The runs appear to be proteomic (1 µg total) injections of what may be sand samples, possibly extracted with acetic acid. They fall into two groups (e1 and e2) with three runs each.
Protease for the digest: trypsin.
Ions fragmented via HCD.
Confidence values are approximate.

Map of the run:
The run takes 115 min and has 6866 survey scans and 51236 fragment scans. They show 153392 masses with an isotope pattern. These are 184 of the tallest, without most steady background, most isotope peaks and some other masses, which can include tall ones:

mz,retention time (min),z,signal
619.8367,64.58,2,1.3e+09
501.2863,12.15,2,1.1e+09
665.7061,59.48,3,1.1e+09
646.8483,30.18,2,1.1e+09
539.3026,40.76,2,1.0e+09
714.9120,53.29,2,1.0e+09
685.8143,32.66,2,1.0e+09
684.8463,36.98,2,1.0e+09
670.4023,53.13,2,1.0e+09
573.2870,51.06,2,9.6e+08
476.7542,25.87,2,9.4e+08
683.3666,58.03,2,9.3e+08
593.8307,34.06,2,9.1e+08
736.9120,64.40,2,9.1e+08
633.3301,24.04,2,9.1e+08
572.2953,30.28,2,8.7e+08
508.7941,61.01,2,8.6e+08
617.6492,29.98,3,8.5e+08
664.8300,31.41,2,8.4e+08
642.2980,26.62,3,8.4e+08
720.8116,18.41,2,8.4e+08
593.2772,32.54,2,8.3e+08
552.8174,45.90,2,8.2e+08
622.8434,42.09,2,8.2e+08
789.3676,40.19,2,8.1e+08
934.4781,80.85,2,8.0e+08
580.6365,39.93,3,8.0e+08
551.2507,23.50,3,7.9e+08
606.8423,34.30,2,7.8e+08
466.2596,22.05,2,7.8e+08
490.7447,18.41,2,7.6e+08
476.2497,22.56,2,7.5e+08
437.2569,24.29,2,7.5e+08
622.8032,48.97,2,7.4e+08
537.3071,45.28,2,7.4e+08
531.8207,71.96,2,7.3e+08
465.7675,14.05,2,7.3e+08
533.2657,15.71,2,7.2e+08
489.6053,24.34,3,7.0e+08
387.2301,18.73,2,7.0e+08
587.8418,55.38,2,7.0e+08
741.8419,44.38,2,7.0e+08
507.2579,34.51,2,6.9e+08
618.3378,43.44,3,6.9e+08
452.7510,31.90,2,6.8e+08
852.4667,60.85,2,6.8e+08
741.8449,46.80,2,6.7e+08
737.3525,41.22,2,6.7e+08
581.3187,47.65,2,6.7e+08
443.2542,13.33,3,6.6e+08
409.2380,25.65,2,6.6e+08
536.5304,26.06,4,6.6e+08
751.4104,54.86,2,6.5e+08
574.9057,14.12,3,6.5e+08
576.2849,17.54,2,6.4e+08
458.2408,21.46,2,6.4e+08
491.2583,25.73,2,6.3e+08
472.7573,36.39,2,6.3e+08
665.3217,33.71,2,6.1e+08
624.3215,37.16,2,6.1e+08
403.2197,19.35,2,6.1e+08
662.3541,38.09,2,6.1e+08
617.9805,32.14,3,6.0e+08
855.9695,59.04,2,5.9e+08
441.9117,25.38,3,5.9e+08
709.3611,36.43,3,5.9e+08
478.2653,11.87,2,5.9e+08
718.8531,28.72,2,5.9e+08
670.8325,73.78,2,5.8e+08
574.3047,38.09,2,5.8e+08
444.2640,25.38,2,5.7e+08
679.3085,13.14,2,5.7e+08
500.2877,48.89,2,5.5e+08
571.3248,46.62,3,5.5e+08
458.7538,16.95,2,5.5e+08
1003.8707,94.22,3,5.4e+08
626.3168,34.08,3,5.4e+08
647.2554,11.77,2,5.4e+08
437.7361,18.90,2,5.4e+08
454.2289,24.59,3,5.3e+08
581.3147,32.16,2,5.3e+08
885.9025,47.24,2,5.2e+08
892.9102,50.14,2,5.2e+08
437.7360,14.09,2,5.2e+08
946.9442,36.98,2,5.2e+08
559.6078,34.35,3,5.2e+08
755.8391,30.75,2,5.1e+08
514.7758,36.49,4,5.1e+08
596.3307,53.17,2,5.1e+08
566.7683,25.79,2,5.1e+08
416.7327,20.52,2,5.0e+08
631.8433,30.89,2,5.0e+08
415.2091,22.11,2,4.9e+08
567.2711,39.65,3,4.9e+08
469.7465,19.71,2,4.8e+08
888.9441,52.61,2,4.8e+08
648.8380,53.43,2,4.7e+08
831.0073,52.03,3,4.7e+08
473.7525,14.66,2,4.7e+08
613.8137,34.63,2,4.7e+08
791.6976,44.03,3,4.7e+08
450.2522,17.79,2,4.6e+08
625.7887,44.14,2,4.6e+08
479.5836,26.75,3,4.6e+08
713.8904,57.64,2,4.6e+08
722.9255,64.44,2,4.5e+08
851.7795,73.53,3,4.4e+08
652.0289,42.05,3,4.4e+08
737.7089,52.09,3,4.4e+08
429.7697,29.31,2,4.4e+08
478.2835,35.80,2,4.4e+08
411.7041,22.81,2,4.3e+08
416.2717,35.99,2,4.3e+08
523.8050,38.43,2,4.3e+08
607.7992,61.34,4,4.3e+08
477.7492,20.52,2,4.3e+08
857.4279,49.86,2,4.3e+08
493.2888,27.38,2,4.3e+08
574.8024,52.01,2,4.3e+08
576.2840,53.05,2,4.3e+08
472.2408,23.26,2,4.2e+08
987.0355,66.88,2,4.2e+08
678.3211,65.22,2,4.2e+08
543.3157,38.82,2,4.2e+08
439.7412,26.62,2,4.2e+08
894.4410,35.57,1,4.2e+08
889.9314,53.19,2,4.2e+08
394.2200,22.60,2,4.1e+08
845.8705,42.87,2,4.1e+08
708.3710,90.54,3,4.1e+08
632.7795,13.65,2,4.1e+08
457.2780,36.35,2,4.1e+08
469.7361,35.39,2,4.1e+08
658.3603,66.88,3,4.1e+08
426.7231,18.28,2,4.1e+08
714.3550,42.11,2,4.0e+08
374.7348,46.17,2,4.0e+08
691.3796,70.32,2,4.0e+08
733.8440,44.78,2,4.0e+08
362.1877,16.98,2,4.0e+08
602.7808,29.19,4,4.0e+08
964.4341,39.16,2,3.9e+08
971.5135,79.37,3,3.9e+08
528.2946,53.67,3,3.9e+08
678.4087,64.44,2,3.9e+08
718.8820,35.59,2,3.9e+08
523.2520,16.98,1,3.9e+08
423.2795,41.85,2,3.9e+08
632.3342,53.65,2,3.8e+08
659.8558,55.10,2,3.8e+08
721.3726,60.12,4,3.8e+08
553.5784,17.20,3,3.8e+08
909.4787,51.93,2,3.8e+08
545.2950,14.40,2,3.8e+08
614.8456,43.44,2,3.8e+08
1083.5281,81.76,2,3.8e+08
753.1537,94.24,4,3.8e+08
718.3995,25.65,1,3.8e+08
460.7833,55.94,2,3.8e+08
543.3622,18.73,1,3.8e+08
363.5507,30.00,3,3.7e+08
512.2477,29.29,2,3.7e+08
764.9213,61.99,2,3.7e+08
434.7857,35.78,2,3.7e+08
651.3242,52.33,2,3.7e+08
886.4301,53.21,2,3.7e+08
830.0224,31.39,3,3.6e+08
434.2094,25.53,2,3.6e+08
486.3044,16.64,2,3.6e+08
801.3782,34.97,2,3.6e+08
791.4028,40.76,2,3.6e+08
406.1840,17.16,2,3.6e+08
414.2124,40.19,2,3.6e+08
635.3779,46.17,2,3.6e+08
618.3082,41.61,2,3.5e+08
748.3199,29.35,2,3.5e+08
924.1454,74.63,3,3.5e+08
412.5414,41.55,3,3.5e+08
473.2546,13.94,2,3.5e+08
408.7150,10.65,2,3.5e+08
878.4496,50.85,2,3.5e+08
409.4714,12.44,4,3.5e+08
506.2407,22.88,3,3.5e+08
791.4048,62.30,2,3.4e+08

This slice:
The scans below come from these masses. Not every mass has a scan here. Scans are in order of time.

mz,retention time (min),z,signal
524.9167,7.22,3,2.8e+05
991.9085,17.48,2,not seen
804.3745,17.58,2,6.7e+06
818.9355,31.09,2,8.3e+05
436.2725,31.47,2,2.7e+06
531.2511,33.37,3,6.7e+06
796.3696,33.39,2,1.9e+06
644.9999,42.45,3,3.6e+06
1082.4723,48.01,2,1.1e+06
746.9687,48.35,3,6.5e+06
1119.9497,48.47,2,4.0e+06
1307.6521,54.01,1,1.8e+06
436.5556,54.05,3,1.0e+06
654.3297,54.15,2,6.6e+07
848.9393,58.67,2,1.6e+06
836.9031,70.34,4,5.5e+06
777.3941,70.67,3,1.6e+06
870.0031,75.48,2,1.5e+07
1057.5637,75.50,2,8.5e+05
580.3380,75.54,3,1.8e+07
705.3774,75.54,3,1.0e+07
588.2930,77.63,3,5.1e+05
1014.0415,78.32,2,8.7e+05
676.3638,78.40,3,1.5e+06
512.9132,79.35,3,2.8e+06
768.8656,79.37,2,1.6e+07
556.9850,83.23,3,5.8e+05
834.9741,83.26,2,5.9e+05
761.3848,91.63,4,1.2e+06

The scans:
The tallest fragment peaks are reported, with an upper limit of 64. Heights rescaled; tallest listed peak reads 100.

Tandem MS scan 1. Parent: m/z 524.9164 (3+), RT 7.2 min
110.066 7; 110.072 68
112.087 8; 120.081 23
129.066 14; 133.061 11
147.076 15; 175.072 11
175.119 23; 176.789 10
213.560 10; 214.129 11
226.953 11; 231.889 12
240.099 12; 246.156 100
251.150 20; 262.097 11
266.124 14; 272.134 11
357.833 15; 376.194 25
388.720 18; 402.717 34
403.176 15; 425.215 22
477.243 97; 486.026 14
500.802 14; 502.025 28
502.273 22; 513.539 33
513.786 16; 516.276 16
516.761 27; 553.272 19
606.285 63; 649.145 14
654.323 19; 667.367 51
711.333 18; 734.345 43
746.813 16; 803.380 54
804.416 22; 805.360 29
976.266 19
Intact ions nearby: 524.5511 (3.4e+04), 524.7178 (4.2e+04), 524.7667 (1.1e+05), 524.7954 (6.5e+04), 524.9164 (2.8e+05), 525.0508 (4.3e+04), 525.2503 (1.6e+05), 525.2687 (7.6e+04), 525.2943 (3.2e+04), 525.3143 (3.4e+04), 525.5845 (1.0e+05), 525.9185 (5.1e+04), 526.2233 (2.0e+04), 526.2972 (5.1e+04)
Assigned peaks:
- 175.119: y1
- 376.194: y3
- 477.243: y4
- 606.285: y5
- 734.345: y6
- 175.072: b2
- 425.215: b4
- 553.272: b5
- 654.323: b6
- 272.134: y2-NH3
- 147.076: a2
- 110.072: H immonium
- 112.087: R-NH3 immonium
Peptide: SSLHQTGQQETSNR
P(correct): 99%

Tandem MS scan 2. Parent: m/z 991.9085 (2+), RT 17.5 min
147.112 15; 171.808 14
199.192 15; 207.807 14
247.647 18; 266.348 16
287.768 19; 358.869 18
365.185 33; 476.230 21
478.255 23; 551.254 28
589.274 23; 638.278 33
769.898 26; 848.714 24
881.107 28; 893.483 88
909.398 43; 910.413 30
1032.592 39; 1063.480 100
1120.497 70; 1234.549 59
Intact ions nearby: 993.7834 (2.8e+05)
Assigned peaks:
- 147.112: y1
- 365.185: y3
- 551.254: y5
- 638.278: y6
- 909.398: y9
- 1063.480: y11
- 1120.497: y12
- 1234.549: y13
Peptide: ASMSNEENGPGPSSSGESMK
P(correct): 90%

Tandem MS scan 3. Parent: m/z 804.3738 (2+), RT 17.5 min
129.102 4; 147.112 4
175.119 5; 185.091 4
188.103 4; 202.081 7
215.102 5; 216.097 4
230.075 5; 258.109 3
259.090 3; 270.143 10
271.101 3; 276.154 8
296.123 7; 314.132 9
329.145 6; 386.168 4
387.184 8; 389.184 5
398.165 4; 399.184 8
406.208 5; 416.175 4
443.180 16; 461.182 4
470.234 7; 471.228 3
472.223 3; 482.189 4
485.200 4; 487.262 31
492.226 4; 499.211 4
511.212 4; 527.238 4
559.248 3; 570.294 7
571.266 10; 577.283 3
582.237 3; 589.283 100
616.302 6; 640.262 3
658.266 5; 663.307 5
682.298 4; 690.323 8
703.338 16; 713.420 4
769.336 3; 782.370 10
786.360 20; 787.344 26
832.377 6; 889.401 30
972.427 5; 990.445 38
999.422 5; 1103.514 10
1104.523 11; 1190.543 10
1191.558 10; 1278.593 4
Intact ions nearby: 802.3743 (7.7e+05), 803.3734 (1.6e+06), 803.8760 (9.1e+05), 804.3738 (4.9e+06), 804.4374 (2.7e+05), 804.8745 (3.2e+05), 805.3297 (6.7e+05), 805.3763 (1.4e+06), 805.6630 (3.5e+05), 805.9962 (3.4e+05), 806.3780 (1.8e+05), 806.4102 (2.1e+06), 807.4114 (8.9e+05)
Assigned peaks: -
Peptide: no confident match
A peptide near this m/z would explain some peaks: VDNSSLTGESEPQSR [z=2] - y1 175.119, b2 215.102, b3 329.145, b4 416.175, y4 487.262, y5 616.302, y6 703.338, y7 832.377, y8 889.401, y9 990.445

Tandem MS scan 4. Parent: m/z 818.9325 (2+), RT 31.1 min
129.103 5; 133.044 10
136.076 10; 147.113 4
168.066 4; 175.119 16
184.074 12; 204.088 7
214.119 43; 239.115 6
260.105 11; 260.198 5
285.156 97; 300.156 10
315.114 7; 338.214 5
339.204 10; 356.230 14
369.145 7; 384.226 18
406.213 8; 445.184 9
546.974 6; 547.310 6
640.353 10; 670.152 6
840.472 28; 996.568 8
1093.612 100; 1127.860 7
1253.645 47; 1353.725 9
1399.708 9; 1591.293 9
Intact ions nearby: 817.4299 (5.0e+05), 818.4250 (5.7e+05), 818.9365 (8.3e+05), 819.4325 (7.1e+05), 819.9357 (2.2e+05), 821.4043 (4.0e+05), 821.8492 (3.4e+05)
Assigned peaks:
- 175.119: y1
- 640.353: y5
- 840.472: y7
- 996.568: y9
- 1093.612: y10
- 547.310: y10²⁺
- 1253.645: y11
- 214.119: b2
- 285.156: b3
- 384.226: b4
- 356.230: a4
- 260.105: internal-VC(cam)
- 315.114: internal-C(cam)PG
- 445.184: internal-NAVC(cam)
- 133.044: C(cam) immonium
Peptide: VNAVC(cam)PGVTVTNLHR
P(correct): 99%

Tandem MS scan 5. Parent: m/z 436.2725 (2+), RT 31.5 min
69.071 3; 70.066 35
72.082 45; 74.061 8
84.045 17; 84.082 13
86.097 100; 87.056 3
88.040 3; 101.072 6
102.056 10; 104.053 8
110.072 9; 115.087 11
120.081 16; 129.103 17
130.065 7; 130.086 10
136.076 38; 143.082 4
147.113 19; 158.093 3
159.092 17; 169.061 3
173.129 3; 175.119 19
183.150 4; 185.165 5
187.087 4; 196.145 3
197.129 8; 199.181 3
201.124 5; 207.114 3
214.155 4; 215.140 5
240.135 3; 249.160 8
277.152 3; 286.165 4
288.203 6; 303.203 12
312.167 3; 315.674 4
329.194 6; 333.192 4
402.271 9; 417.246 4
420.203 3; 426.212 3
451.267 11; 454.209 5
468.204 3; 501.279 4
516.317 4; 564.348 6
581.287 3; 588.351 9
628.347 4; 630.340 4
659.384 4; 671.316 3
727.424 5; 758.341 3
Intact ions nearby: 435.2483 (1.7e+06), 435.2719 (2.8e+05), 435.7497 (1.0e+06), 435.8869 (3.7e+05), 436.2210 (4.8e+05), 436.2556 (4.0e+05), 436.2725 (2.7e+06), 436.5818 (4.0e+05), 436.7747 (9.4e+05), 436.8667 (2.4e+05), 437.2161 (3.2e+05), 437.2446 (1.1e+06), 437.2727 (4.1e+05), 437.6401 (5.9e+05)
Assigned peaks:
- 147.113: y1
- 303.203: y3
- 417.246: y4
- 129.103: y1-H2O
- 130.086: y1-NH3
- 72.082: V immonium
- 84.082: K-NH3 immonium
- 86.097: L/I immonium
- 87.056: N immonium
Peptide: KLVNNVGK
P(correct): 15%
Competing matches: VLADLGRK [10%]

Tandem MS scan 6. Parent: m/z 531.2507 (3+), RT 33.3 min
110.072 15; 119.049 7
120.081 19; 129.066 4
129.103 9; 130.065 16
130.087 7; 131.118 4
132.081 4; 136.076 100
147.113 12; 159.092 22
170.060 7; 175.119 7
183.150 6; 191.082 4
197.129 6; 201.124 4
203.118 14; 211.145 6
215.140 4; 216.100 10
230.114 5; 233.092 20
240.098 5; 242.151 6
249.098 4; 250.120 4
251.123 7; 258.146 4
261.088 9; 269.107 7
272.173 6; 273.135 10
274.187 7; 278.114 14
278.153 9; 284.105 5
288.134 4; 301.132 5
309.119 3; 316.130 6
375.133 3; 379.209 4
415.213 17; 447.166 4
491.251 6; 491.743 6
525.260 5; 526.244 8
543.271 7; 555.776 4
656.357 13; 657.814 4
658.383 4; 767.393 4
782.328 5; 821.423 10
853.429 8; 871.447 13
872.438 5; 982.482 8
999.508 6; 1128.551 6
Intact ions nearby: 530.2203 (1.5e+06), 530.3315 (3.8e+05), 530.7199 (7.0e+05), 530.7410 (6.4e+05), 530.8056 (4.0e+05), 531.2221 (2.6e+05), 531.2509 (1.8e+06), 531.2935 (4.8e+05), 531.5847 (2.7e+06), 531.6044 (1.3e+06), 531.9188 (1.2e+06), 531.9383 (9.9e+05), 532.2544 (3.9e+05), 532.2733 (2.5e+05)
Assigned peaks:
- 147.113: y1
- 278.153: y2
- 415.213: y3
- 543.271: y4
- 656.357: y5
- 871.447: y7
- 999.508: y8
- 1128.551: y9
- 657.814: y10²⁺
- 278.114: b2
- 129.103: y1-H2O
- 130.087: y1-NH3
- 525.260: y4-H2O
- 526.244: y4-NH3
- 767.393: y6-NH3
- 853.429: y7-H2O
- 982.482: y8-NH3
- 491.251: y8-H2O²⁺
- 491.743: y8-NH3²⁺
- 555.776: y9-H2O²⁺
- 261.088: b2-NH3
- 447.166: b3-NH3
- 250.120: a2
- 216.100: internal-QS
- 242.151: internal-QL
- 269.107: internal-HM
- 273.135: internal-NW-CO
- 288.134: internal-WE-CO
- 301.132: internal-NW
- 316.130: internal-WE
- 379.209: internal-LQH
- 110.072: H immonium
- 136.076: Y immonium
- 159.092: W immonium
Peptide: YNWEQSQLQHMK
P(correct): 99%

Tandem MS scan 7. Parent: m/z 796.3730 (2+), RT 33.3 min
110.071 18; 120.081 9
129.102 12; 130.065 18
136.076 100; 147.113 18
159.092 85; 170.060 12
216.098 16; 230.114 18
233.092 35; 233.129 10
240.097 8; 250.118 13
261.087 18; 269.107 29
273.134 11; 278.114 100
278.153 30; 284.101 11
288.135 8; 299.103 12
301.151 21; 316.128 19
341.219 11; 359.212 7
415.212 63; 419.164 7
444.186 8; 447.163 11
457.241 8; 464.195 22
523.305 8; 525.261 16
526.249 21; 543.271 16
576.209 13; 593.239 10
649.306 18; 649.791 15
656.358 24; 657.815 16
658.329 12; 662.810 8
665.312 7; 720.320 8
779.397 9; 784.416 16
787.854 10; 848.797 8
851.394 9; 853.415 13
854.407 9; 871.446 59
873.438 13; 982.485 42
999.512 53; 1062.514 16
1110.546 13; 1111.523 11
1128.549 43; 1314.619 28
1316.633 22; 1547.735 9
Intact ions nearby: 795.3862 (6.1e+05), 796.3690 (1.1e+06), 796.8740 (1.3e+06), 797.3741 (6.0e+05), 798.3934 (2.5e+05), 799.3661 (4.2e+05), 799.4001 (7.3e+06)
Same neutral mass as scan 6, in a different charge state and at about the same time. The peaks in common include that scan's y2, y3, y4, y5, y7, y8, y9 and y10²⁺.
Assigned peaks:
- 147.113: y1
- 278.153: y2
- 415.212: y3
- 543.271: y4
- 656.358: y5
- 784.416: y6
- 871.446: y7
- 999.512: y8
- 1128.549: y9
- 1314.619: y10
- 657.815: y10²⁺
- 278.114: b2
- 464.195: b3
- 593.239: b4
- 129.102: y1-H2O
- 525.261: y4-H2O
- 526.249: y4-NH3
- 982.485: y8-NH3
- 1110.546: y9-H2O
- 1111.523: y9-NH3
- 649.306: y10-NH3²⁺
- 261.087: b2-NH3
- 447.163: b3-NH3
- 576.209: b4-NH3
- 250.118: a2
- 787.854: precursor-NH3²⁺
- 216.098: internal-QS
- 269.107: internal-HM
- 288.135: internal-WE-CO
- 316.128: internal-WE
- 444.186: internal-WEQ
- 457.241: internal-QSQL
- 110.071: H immonium
- 136.076: Y immonium
- 159.092: W immonium
Peptide: YNWEQSQLQHMK
P(correct): 99%

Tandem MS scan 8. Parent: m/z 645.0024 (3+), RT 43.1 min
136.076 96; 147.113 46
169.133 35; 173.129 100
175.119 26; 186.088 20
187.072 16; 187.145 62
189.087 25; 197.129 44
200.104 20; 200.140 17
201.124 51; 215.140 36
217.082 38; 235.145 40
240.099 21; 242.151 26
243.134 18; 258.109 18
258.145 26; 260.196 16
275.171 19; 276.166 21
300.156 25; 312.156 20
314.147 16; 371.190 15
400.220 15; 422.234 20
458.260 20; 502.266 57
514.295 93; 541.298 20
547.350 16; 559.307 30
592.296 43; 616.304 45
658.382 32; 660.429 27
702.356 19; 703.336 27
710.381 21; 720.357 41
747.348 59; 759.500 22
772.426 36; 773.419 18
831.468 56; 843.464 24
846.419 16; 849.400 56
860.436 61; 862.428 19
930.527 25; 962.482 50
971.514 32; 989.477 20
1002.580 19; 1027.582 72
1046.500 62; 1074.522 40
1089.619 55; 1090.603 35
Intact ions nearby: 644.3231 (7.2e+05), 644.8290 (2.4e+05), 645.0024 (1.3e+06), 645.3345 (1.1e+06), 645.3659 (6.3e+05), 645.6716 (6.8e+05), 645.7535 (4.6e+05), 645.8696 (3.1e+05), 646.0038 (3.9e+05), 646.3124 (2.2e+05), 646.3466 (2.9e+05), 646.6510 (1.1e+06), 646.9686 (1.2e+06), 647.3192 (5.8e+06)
Assigned peaks:
- 147.113: y1
- 275.171: y2
- 592.296: y5
- 720.357: y6
- 849.400: y7
- 962.482: y8
- 458.260: b4
- 559.307: b5
- 658.382: b6
- 772.426: b7
- 843.464: b8
- 422.234: b8²⁺
- 971.514: b9
- 258.145: y2-NH3
- 702.356: y6-H2O
- 703.336: y6-NH3
- 541.298: b5-H2O
- 314.147: internal-NAQ
Peptide: KSEITVNAQLEQSTEQK
P(correct): 99%

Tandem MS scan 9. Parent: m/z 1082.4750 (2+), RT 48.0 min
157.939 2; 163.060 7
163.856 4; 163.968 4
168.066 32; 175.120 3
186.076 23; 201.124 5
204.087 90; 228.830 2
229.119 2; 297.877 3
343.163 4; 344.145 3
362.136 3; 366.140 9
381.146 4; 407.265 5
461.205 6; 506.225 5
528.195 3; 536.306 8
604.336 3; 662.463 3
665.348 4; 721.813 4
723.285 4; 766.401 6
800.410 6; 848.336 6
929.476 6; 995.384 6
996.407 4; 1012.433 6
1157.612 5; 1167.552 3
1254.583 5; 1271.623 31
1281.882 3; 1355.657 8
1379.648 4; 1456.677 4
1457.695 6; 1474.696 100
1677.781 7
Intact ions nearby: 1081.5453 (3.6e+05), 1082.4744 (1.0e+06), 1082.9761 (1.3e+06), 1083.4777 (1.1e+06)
Assigned peaks:
- 407.265: y3
- 536.306: y4
- 665.348: y5
- 766.401: y6
- 929.476: y7
- 229.119: b2
- 343.163: b3
- 506.225: b4
- 1012.433: b8
- 848.336: b7-NH3
- 995.384: b8-NH3
- 201.124: a2
- 168.066: HexNAc-2H2O
- 186.076: HexNAc-H2O
- 204.087: HexNAc
- 366.140: HexHexNAc
- 528.195: Hex2HexNAc
- 1271.623: Y0
- 1474.696: Y1
- 1677.781: Y2
Peptide: DLN(HexNAc2Hex3)YTEEFIK
P(correct): 90%

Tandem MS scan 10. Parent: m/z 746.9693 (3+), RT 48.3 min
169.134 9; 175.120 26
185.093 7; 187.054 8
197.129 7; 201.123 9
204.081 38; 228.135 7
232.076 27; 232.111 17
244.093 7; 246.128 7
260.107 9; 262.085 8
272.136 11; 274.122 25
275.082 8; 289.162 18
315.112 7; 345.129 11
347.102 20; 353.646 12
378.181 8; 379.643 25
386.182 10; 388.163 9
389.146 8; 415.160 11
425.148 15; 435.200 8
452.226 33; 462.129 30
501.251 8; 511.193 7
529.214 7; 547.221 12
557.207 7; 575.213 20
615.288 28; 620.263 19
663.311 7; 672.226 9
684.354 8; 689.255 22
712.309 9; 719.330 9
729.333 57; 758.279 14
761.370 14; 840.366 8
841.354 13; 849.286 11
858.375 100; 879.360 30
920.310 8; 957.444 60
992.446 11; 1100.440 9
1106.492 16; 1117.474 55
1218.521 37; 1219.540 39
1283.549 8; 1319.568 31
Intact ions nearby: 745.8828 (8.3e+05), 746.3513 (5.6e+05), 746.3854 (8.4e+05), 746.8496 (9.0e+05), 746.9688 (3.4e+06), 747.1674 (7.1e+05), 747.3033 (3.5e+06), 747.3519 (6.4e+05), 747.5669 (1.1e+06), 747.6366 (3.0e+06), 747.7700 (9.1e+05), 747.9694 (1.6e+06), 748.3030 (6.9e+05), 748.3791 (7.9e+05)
Assigned peaks:
- 175.120: y1
- 289.162: y2
- 452.226: y3
- 615.288: y4
- 729.333: y5
- 858.375: y6
- 957.444: y7
- 1117.474: y8
- 1218.521: y9
- 1319.568: y10
- 232.076: b2
- 347.102: b3
- 462.129: b4
- 575.213: b5
- 689.255: b6
- 849.286: b7
- 272.136: y2-NH3
- 435.200: y3-NH3
- 712.309: y5-NH3
- 840.366: y6-H2O
- 841.354: y6-NH3
- 1100.440: y8-NH3
- 557.207: b5-H2O
- 672.226: b6-NH3
- 204.081: a2
- 547.221: a5
- 228.135: internal-LN
- 232.111: internal-C(cam)V-CO
- 244.093: internal-EN
- 260.107: internal-C(cam)V
- 262.085: internal-TC(cam)
- 275.082: internal-NC(cam)
- 388.163: internal-LNC(cam)
Peptide: C(cam)ADDLNC(cam)ATTC(cam)VENYYNR
P(correct): 99%

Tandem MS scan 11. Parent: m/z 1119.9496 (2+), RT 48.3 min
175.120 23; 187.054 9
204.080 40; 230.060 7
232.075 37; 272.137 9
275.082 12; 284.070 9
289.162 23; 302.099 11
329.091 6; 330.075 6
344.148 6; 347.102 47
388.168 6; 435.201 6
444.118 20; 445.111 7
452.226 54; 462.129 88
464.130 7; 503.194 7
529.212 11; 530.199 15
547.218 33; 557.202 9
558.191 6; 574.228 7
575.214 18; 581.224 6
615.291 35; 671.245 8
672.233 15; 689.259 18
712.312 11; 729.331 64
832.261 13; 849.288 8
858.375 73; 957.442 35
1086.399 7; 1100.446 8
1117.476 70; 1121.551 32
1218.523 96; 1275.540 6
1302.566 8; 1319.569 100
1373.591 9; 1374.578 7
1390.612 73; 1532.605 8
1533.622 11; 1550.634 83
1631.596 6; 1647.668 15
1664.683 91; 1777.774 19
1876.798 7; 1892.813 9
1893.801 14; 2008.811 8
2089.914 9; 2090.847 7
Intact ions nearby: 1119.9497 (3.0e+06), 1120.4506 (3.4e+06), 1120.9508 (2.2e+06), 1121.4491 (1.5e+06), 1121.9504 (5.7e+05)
The same neutral mass as scan 10, at another charge and at about the same time. Shared peaks include that scan's y3, y4, y5, y6, y7, y8, y9 and y10.
Assigned peaks:
- 175.120: y1
- 289.162: y2
- 452.226: y3
- 615.291: y4
- 729.331: y5
- 858.375: y6
- 957.442: y7
- 1117.476: y8
- 1218.523: y9
- 1319.569: y10
- 1390.612: y11
- 1550.634: y12
- 1664.683: y13
- 1777.774: y14
- 232.075: b2
- 347.102: b3
- 462.129: b4
- 575.214: b5
- 689.259: b6
- 849.288: b7
- 272.137: y2-NH3
- 435.201: y3-NH3
- 712.312: y5-NH3
- 1100.446: y8-NH3
- 1373.591: y11-NH3
- 1533.622: y12-NH3
- 1647.668: y13-NH3
- 329.091: b3-H2O
- 444.118: b4-H2O
- 557.202: b5-H2O
- 671.245: b6-H2O
- 672.233: b6-NH3
- 832.261: b7-NH3
- 204.080: a2
- 547.218: a5
- 275.082: internal-NC(cam)
- 302.099: internal-ADD
- 344.148: internal-DDL
- 388.168: internal-LNC(cam)
- 503.194: internal-DLNC(cam)
Peptide: C(cam)ADDLNC(cam)ATTC(cam)VENYYNR
P(correct): 99%

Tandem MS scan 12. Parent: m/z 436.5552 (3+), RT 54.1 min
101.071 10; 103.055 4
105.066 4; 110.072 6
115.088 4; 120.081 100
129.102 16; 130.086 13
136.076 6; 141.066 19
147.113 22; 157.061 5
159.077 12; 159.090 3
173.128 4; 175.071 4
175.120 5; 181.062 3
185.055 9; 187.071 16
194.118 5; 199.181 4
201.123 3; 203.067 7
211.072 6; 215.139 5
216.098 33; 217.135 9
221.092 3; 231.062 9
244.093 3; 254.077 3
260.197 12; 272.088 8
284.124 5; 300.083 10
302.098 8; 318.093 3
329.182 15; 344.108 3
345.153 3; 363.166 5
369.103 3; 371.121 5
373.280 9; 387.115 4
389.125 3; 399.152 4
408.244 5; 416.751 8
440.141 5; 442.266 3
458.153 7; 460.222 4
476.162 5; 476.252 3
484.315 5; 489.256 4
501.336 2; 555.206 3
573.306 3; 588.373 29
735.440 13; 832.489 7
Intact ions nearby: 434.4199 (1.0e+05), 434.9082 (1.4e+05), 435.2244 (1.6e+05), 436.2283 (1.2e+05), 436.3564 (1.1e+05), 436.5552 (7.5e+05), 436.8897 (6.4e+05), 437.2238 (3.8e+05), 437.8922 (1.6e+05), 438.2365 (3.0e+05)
Assigned peaks:
- 147.113: y1
- 260.197: y2
- 373.280: y3
- 501.336: y4
- 588.373: y5
- 735.440: y6
- 832.489: y7
- 416.751: y7²⁺
- 187.071: b2
- 302.098: b3
- 476.162: b5
- 129.102: y1-H2O
- 130.086: y1-NH3
- 484.315: y4-NH3
- 371.121: b4-H2O
- 458.153: b5-H2O
- 555.206: b6-H2O
- 159.077: a2
- 157.061: internal-SS-H2O
- 175.071: internal-SS
- 185.055: internal-DS-H2O
- 203.067: internal-DS
- 216.098: internal-SQ
- 231.062: internal-DD
- 300.083: internal-DDS-H2O
- 318.093: internal-DDS
- 329.182: internal-SQI
- 345.153: internal-FSQ-H2O
- 363.166: internal-FSQ
- 442.266: internal-SQIL
- 460.222: internal-PFSQ
- 476.252: internal-FSQI
- 573.306: internal-PFSQI
- 101.071: Q immonium
- 120.081: F immonium
Peptide: ADDSSPFSQILK
P(correct): 99%

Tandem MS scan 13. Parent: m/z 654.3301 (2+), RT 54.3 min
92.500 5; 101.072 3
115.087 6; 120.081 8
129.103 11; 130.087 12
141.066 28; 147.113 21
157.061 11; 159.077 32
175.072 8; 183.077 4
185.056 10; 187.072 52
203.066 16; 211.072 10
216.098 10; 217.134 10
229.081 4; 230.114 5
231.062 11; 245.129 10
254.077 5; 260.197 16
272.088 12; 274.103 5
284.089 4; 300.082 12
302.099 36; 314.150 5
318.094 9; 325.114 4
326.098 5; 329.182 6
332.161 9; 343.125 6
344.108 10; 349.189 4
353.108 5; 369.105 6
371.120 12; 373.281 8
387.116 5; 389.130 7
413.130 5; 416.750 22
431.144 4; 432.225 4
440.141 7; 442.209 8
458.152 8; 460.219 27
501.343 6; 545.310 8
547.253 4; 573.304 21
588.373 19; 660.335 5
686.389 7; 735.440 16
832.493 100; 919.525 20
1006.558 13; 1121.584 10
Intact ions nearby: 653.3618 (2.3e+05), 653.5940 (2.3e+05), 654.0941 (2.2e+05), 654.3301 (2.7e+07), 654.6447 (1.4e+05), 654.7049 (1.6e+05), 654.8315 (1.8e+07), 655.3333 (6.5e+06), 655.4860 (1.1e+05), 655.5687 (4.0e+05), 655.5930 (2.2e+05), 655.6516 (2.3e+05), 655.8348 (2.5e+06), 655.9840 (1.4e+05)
The same neutral mass as scan 12, at another charge and at about the same time. Shared peaks include scan 12's y1, y2, y3, y4, y5, y6, y7 and y7²⁺.
Assigned peaks:
- 147.113: y1
- 260.197: y2
- 373.281: y3
- 501.343: y4
- 588.373: y5
- 735.440: y6
- 832.493: y7
- 416.750: y7²⁺
- 919.525: y8
- 1006.558: y9
- 1121.584: y10
- 187.072: b2
- 302.099: b3
- 389.130: b4
- 129.103: y1-H2O
- 130.087: y1-NH3
- 284.089: b3-H2O
- 371.120: b4-H2O
- 458.152: b5-H2O
- 159.077: a2
- 274.103: a3
- 157.061: internal-SS-H2O
- 175.072: internal-SS
- 185.056: internal-DS-H2O
- 203.066: internal-DS
- 216.098: internal-SQ
- 217.134: internal-PF-CO
- 231.062: internal-DD
- 245.129: internal-PF
- 300.082: internal-DDS-H2O
- 314.150: internal-SPF-H2O
- 318.094: internal-DDS
- 329.182: internal-SQI
- 332.161: internal-SPF
- 460.219: internal-PFSQ
- 573.304: internal-PFSQI
- 686.389: internal-PFSQIL
- 101.072: Q immonium
- 120.081: F immonium
Peptide: ADDSSPFSQILK
P(correct): 99%

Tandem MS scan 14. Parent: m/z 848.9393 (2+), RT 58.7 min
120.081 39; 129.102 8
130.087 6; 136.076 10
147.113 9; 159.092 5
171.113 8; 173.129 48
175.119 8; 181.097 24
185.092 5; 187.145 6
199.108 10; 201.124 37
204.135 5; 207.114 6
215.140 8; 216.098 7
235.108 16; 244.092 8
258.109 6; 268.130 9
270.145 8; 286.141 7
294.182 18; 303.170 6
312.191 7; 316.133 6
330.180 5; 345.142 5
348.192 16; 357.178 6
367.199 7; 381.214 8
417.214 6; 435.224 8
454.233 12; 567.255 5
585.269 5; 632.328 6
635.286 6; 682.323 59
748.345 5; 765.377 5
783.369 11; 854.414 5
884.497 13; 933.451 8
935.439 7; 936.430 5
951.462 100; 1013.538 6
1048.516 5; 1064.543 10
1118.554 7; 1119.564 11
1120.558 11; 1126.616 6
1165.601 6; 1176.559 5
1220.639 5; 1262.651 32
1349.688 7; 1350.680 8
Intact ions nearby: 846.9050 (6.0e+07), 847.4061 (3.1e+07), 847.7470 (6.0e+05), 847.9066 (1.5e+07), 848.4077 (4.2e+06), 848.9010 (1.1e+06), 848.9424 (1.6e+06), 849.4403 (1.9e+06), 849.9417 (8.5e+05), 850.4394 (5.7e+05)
Assigned peaks:
- 147.113: y1
- 204.135: y2
- 367.199: y3
- 454.233: y4
- 585.269: y5
- 682.323: y6
- 783.369: y7
- 854.414: y8
- 951.462: y9
- 1064.543: y10
- 1165.601: y11
- 1262.651: y12
- 1349.688: y13
- 201.124: b2
- 348.192: b3
- 435.224: b4
- 129.102: y1-H2O
- 130.087: y1-NH3
- 567.255: y5-H2O
- 933.451: y9-H2O
- 330.180: b3-H2O
- 417.214: b4-H2O
- 173.129: a2
- 171.113: internal-PT-CO
- 181.097: internal-PT-H2O
- 185.092: internal-SP
- 187.145: internal-TL-CO
- 199.108: internal-PT
- 207.114: internal-FS-CO
- 215.140: internal-TL
- 235.108: internal-FS
- 268.130: internal-SPT-H2O
- 270.145: internal-PAT
- 286.141: internal-SPT
- 294.182: internal-PTL-H2O
- 312.191: internal-PTL
- 316.133: internal-PMS
- 120.081: F immonium
- 136.076: Y immonium
- 1350.680: y13 isotope
Peptide: SIFSPTLPATPMSYGK
P(correct): 99%

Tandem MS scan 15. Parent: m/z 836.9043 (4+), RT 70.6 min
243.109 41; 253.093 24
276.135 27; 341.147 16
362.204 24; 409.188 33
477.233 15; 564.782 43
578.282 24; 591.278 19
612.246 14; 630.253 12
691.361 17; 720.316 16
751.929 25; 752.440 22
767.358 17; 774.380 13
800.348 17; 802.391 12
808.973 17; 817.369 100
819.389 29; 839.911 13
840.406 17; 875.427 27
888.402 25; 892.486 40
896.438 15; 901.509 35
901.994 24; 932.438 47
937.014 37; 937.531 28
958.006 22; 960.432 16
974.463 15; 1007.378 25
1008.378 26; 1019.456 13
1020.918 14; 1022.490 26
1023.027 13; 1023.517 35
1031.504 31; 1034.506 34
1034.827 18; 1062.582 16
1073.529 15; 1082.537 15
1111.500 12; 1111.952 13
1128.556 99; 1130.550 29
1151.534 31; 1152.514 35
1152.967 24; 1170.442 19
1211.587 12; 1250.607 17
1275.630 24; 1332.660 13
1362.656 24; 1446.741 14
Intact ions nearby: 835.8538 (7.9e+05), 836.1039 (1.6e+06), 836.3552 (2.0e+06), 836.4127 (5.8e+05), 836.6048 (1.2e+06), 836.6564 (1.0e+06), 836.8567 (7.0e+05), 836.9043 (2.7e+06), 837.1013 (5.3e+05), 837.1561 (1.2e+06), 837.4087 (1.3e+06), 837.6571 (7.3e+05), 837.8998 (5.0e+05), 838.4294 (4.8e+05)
Assigned peaks:
- 362.204: y4
- 477.233: y5
- 578.282: y6
- 691.361: y7
- 1031.504: y10
- 1128.556: y11
- 564.782: y11²⁺
- 1275.630: y12
- 1362.656: y13
- 1034.506: y27³⁺
- 243.109: b2
- 802.391: y8-NH3
- 630.253: b5-NH3
- 341.147: internal-PDQ
Peptide: NQFQELYHNNIAQMLHSFPPDQLTDSGAK at M+1
P(correct): 85%

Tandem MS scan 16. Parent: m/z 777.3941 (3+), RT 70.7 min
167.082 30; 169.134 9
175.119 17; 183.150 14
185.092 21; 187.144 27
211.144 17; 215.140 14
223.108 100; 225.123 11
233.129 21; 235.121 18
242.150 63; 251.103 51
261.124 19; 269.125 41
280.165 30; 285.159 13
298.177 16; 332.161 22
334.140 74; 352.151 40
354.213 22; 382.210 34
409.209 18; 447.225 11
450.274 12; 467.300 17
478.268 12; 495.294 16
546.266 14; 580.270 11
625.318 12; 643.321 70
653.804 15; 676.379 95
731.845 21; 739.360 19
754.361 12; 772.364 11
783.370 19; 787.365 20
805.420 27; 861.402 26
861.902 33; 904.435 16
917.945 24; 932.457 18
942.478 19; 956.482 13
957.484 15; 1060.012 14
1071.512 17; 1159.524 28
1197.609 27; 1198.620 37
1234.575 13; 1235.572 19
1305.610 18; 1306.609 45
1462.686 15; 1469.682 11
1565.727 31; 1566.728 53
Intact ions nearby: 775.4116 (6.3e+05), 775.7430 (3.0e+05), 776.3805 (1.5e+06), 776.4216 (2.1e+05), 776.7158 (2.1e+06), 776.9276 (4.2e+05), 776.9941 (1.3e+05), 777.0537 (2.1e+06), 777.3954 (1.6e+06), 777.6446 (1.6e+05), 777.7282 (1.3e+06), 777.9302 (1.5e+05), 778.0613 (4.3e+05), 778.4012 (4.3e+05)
Assigned peaks:
- 175.119: y1
- 676.379: y6
- 805.420: y7
- 942.478: y8
- 1159.524: y10
- 580.270: y10²⁺
- 1306.609: y11
- 653.804: y11²⁺
- 1462.686: y13
- 731.845: y13²⁺
- 861.402: y15²⁺
- 917.945: y16²⁺
- 1060.012: y19²⁺
- 739.360: y20³⁺
- 211.144: b2
- 382.210: b4
- 495.294: b5
- 787.365: y14-NH3²⁺
- 478.268: b5-NH3
- 754.361: b14-NH3²⁺
- 183.150: a2
- 354.213: a4
- 467.300: a5
- 269.125: internal-PGN
- 332.161: internal-PFS
- 861.902: y15²⁺ isotope
Peptide: LPGNLLMQGVFGC(cam)HEPFSAVR at M+1
P(correct): 99%

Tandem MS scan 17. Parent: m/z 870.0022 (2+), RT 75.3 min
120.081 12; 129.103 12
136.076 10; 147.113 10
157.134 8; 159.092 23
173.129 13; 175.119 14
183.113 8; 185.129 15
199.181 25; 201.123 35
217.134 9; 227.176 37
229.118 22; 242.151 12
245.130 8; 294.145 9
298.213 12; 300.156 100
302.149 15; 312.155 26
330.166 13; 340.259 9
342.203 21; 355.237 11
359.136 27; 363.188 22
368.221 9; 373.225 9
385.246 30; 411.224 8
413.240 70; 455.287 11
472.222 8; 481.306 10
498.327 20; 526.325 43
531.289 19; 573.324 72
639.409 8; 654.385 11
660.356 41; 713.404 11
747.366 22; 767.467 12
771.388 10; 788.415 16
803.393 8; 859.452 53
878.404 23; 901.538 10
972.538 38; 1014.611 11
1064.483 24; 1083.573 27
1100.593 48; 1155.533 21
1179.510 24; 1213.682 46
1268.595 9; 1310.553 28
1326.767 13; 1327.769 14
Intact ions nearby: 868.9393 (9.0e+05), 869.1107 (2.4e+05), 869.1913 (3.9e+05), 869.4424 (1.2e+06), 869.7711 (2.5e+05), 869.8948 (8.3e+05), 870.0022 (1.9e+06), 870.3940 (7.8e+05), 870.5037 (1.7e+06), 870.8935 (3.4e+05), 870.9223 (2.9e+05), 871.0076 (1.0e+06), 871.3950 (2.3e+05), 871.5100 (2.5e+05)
Assigned peaks:
- 147.113: y1
- 363.188: y3
- 573.324: y5
- 660.356: y6
- 788.415: y7
- 859.452: y8
- 972.538: y9
- 1100.593: y10
- 1213.682: y11
- 1326.767: y12
- 185.129: b2
- 300.156: b3
- 413.240: b4
- 526.325: b5
- 639.409: b6
- 767.467: b7
- 129.103: y1-H2O
- 771.388: y7-NH3
- 1083.573: y10-NH3
- 157.134: a2
- 385.246: a4
- 498.327: a5
- 173.129: internal-LS-CO
- 183.113: internal-LS-H2O
- 199.181: internal-LL-CO
- 201.123: internal-LS
- 227.176: internal-LL
- 229.118: internal-DL
- 242.151: internal-IQ
- 312.155: internal-LSE-H2O
- 330.166: internal-LSE
- 340.259: internal-LLI
- 342.203: internal-DLL
- 355.237: internal-LIQ
- 455.287: internal-DLLI
- 1327.769: y12 isotope
Peptide: IADLLIQLAQSPLSEK
P(correct): 99%

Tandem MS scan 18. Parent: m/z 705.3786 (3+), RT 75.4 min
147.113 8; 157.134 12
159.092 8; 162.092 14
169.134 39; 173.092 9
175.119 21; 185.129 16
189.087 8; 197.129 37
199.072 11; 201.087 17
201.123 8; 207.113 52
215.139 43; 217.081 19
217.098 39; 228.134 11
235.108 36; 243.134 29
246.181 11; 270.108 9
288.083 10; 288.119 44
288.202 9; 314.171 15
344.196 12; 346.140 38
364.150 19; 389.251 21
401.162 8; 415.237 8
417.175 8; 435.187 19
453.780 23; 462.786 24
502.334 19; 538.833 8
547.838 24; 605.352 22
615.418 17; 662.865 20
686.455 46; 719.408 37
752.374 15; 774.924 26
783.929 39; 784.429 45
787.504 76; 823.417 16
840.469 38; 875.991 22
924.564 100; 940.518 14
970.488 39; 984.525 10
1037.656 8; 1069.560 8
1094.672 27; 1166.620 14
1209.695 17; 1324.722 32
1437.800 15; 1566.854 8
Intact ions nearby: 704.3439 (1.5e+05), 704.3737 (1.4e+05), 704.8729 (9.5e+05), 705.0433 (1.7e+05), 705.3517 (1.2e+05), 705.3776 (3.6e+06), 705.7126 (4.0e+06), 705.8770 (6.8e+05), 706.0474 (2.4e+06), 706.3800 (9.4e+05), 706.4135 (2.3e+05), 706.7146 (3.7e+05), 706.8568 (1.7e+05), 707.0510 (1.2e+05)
Assigned peaks:
- 175.119: y1
- 288.202: y2
- 389.251: y3
- 502.334: y4
- 615.418: y5
- 686.455: y6
- 787.504: y7
- 924.564: y8
- 462.786: y8²⁺
- 1037.656: y9
- 1094.672: y10
- 547.838: y10²⁺
- 1209.695: y11
- 605.352: y11²⁺
- 1324.722: y12
- 662.865: y12²⁺
- 1437.800: y13
- 719.408: y13²⁺
- 1566.854: y14
- 783.929: y14²⁺
- 840.469: y15²⁺
- 875.991: y16²⁺
- 940.518: y17²⁺
- 235.108: b2
- 364.150: b3
- 435.187: b4
- 453.780: y8-H2O²⁺
- 538.833: y10-H2O²⁺
- 774.924: y14-H2O²⁺
- 217.098: b2-H2O
- 346.140: b3-H2O
- 417.175: b4-H2O
- 207.113: a2
- 157.134: internal-AL-CO
- 173.092: internal-TA
- 185.129: internal-AL
- 189.087: internal-SE-CO
- 197.129: internal-LT-H2O
- 199.072: internal-SE-H2O
- 201.087: internal-EA
- 215.139: internal-LT
- 217.081: internal-SE
- 243.134: internal-LE
- 270.108: internal-SEA-H2O
- 288.083: internal-DDG
- 288.119: internal-SEA
- 314.171: internal-EAL
- 784.429: y14²⁺ isotope
Peptide: FSEALELDDGIHTALLTLR
P(correct): 99%

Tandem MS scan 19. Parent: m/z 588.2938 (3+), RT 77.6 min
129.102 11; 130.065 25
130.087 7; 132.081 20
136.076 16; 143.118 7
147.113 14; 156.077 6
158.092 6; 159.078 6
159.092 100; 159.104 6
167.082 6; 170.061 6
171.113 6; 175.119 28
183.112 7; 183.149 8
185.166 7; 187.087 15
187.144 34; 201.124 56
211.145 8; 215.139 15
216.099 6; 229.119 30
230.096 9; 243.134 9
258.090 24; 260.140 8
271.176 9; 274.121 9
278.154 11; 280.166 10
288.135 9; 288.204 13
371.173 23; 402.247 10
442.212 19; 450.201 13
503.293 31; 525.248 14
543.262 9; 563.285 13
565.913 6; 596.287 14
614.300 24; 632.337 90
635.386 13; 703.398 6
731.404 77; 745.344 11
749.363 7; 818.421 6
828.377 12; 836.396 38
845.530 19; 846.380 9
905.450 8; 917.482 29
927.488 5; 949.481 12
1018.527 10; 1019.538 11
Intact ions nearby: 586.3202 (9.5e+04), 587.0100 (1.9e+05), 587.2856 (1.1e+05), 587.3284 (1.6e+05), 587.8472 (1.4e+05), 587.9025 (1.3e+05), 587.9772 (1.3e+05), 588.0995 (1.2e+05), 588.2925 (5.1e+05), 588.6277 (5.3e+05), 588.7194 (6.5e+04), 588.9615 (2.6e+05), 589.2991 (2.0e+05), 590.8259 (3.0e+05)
Assigned peaks:
- 175.119: y1
- 288.204: y2
- 402.247: y3
- 503.293: y4
- 632.337: y5
- 731.404: y6
- 917.482: y7
- 1018.527: y8
- 258.090: b2
- 371.173: b3
- 442.212: b4
- 543.262: b5
- 614.300: b6
- 745.344: b7
- 846.380: b8
- 158.092: y1-NH3
- 271.176: y2-NH3
- 525.248: b5-H2O
- 596.287: b6-H2O
- 828.377: b8-H2O
- 230.096: a2
- 201.124: internal-VE-CO
- 216.099: internal-TN
- 229.119: internal-VE
- 260.140: internal-TW-CO
- 274.121: internal-C(cam)L
- 288.135: internal-TW
- 159.092: W immonium
- 1019.538: y8 isotope
Peptide: PC(cam)LATAMTWVETNLR
P(correct): 99%

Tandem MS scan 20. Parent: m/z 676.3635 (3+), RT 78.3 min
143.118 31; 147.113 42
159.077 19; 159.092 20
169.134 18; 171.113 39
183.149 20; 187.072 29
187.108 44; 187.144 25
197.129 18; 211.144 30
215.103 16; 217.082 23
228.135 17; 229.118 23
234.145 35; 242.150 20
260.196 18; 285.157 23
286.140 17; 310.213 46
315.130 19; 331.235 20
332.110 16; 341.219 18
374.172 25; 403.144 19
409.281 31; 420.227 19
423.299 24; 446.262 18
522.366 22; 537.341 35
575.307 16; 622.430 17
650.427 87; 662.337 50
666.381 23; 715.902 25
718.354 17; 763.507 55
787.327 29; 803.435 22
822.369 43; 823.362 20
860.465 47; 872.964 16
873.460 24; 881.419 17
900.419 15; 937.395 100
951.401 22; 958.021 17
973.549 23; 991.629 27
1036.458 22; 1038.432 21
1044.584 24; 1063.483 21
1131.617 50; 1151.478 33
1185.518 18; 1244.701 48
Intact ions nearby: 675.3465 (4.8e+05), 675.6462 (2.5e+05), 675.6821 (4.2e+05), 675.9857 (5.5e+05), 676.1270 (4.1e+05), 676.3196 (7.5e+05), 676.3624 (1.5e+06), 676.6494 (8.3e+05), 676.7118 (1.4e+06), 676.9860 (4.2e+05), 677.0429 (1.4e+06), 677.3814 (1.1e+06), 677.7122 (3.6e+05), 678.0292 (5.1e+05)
Assigned peaks:
- 147.113: y1
- 260.196: y2
- 331.235: y3
- 446.262: y4
- 575.307: y5
- 662.337: y6
- 822.369: y7
- 937.395: y8
- 1036.458: y9
- 1151.478: y10
- 211.144: b2
- 423.299: b4
- 522.366: b5
- 650.427: b7
- 763.507: b8
- 991.629: b10
- 183.149: a2
- 622.430: a7
- 228.135: internal-VGA
- 242.150: internal-GAL
- 310.213: internal-PIV
- 332.110: internal-SED
- 341.219: internal-VGAL
- 403.144: internal-SEDA
- 409.281: internal-PIVV
- 537.341: internal-PIVVGA
Peptide: LPIVVGALLDVDC(cam)SEDAIK
P(correct): 98%

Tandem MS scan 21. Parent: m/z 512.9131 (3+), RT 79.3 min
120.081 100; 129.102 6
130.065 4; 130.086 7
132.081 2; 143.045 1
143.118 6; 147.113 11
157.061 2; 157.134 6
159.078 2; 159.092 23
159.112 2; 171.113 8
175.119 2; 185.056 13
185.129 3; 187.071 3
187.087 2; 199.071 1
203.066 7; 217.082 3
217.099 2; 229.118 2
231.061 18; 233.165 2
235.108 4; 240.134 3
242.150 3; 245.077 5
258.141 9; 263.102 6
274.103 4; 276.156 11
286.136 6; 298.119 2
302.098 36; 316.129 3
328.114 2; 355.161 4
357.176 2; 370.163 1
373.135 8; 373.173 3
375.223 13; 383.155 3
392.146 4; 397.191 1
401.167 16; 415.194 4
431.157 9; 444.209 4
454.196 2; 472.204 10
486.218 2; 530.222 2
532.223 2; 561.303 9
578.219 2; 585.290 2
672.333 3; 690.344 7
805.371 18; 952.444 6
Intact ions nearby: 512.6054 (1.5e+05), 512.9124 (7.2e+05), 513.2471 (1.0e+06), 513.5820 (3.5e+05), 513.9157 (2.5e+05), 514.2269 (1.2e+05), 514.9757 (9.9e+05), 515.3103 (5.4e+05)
Assigned peaks:
- 147.113: y1
- 276.156: y2
- 375.223: y3
- 561.303: y4
- 690.344: y5
- 805.371: y6
- 952.444: y7
- 231.061: b2
- 302.098: b3
- 401.167: b4
- 472.204: b5
- 585.290: b6
- 129.102: y1-H2O
- 130.086: y1-NH3
- 672.333: y5-H2O
- 383.155: b4-H2O
- 454.196: b5-H2O
- 203.066: a2
- 274.103: a3
- 373.173: a4
- 444.209: a5
- 143.118: internal-AV-CO
- 157.134: internal-AL-CO
- 159.078: internal-DA-CO
- 171.113: internal-AV
- 185.129: internal-AL
- 187.071: internal-DA
- 217.082: internal-DE-CO
- 229.118: internal-VE
- 235.108: internal-FD-CO
- 242.150: internal-AVA
- 245.077: internal-DE
- 263.102: internal-FD
- 298.119: internal-EW-H2O
- 316.129: internal-EW
- 357.176: internal-DAVA
- 392.146: internal-FDE
- 431.157: internal-DEW
- 530.222: internal-DEWV
- 120.081: F immonium
- 159.092: W immonium
Peptide: DDAVALFDEWVEK
P(correct): 99%

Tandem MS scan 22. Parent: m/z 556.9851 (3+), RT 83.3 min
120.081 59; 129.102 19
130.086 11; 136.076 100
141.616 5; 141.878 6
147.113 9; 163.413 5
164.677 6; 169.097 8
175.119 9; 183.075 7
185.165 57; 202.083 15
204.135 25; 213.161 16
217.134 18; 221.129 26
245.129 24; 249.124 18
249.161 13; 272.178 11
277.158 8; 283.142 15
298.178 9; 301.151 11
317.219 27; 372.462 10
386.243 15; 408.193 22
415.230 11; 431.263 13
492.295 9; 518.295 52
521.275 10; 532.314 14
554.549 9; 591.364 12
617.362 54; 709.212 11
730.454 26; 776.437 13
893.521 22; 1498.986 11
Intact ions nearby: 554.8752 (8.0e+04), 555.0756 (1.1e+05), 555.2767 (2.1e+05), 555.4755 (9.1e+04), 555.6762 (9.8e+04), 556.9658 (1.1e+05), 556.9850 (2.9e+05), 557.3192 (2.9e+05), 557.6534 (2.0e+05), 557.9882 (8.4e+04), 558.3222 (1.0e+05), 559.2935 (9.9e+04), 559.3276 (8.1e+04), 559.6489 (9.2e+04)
Assigned peaks:
- 147.113: y1
- 204.135: y2
- 317.219: y3
- 431.263: y4
- 518.295: y5
- 617.362: y6
- 730.454: y7
- 213.161: b2
- 532.314: b5
- 776.437: b7
- 129.102: y1-H2O
- 130.086: y1-NH3
- 185.165: a2
- 169.097: internal-AP
- 202.083: internal-SN
- 217.134: internal-PF-CO
- 221.129: internal-TF-CO
- 245.129: internal-PF
- 249.124: internal-TF
- 249.161: internal-YL-CO
- 277.158: internal-YL
- 283.142: internal-VSN-H2O
- 301.151: internal-VSN
- 408.193: internal-PFY
- 521.275: internal-PFYL
- 120.081: F immonium
- 136.076: Y immonium
Peptide: IVTFAPFYLVSNLGK
P(correct): 99%

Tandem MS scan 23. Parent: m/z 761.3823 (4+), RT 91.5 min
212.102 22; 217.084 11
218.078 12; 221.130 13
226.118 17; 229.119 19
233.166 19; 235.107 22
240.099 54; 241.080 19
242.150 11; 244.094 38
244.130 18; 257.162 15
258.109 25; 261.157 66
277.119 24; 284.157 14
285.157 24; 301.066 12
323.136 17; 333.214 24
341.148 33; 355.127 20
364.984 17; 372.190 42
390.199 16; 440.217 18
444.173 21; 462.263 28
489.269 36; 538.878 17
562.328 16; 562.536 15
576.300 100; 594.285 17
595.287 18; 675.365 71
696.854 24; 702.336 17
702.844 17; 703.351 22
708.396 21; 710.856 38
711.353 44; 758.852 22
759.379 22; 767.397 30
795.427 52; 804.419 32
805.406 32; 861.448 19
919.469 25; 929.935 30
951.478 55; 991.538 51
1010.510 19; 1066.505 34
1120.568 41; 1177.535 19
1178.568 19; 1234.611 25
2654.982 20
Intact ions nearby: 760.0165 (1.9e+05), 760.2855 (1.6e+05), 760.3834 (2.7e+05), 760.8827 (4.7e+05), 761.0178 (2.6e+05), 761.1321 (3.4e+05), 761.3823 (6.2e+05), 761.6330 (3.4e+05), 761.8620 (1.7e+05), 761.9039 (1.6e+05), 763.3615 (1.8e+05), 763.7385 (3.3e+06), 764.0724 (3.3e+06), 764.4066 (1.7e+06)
Assigned peaks: -
Peptide: not identified
A peptide near this m/z would explain some peaks: GNILNQHTLENWLLAEQDFEVSVENK [z=4] - y2 261.157, b3 285.157, y3 390.199, y4 489.269, y5 576.300, y6 675.365, y8 951.478, b9 991.538, y9 1066.505, b10 1120.568, b11 1234.611

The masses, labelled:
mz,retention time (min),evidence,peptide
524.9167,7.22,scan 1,SSLHQTGQQETSNR
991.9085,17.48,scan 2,ASMSNEENGPGPSSSGESMK
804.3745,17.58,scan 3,unknown
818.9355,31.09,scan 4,VNAVC(cam)PGVTVTNLHR
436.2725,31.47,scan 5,KLVNNVGK (only a guess)
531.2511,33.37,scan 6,YNWEQSQLQHMK
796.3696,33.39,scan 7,YNWEQSQLQHMK
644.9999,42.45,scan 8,KSEITVNAQLEQSTEQK
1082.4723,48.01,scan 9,DLN(HexNAc2Hex3)YTEEFIK
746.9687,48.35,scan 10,C(cam)ADDLNC(cam)ATTC(cam)VENYYNR
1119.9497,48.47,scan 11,C(cam)ADDLNC(cam)ATTC(cam)VENYYNR
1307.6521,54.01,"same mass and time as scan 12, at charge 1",ADDSSPFSQILK
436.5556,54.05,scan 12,ADDSSPFSQILK
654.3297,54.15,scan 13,ADDSSPFSQILK
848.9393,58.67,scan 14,SIFSPTLPATPMSYGK
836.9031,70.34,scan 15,NQFQELYHNNIAQMLHSFPPDQLTDSGAK at M+1
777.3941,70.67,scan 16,LPGNLLMQGVFGC(cam)HEPFSAVR at M+1
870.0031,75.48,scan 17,IADLLIQLAQSPLSEK
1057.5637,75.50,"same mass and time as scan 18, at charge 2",FSEALELDDGIHTALLTLR
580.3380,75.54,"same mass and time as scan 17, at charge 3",IADLLIQLAQSPLSEK
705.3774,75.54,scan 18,FSEALELDDGIHTALLTLR
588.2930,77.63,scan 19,PC(cam)LATAMTWVETNLR
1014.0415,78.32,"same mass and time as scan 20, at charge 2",LPIVVGALLDVDC(cam)SEDAIK
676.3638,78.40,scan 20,LPIVVGALLDVDC(cam)SEDAIK
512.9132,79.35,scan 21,DDAVALFDEWVEK
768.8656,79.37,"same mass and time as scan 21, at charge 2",DDAVALFDEWVEK
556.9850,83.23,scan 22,IVTFAPFYLVSNLGK
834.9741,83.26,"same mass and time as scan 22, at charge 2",IVTFAPFYLVSNLGK
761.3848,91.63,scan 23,unknown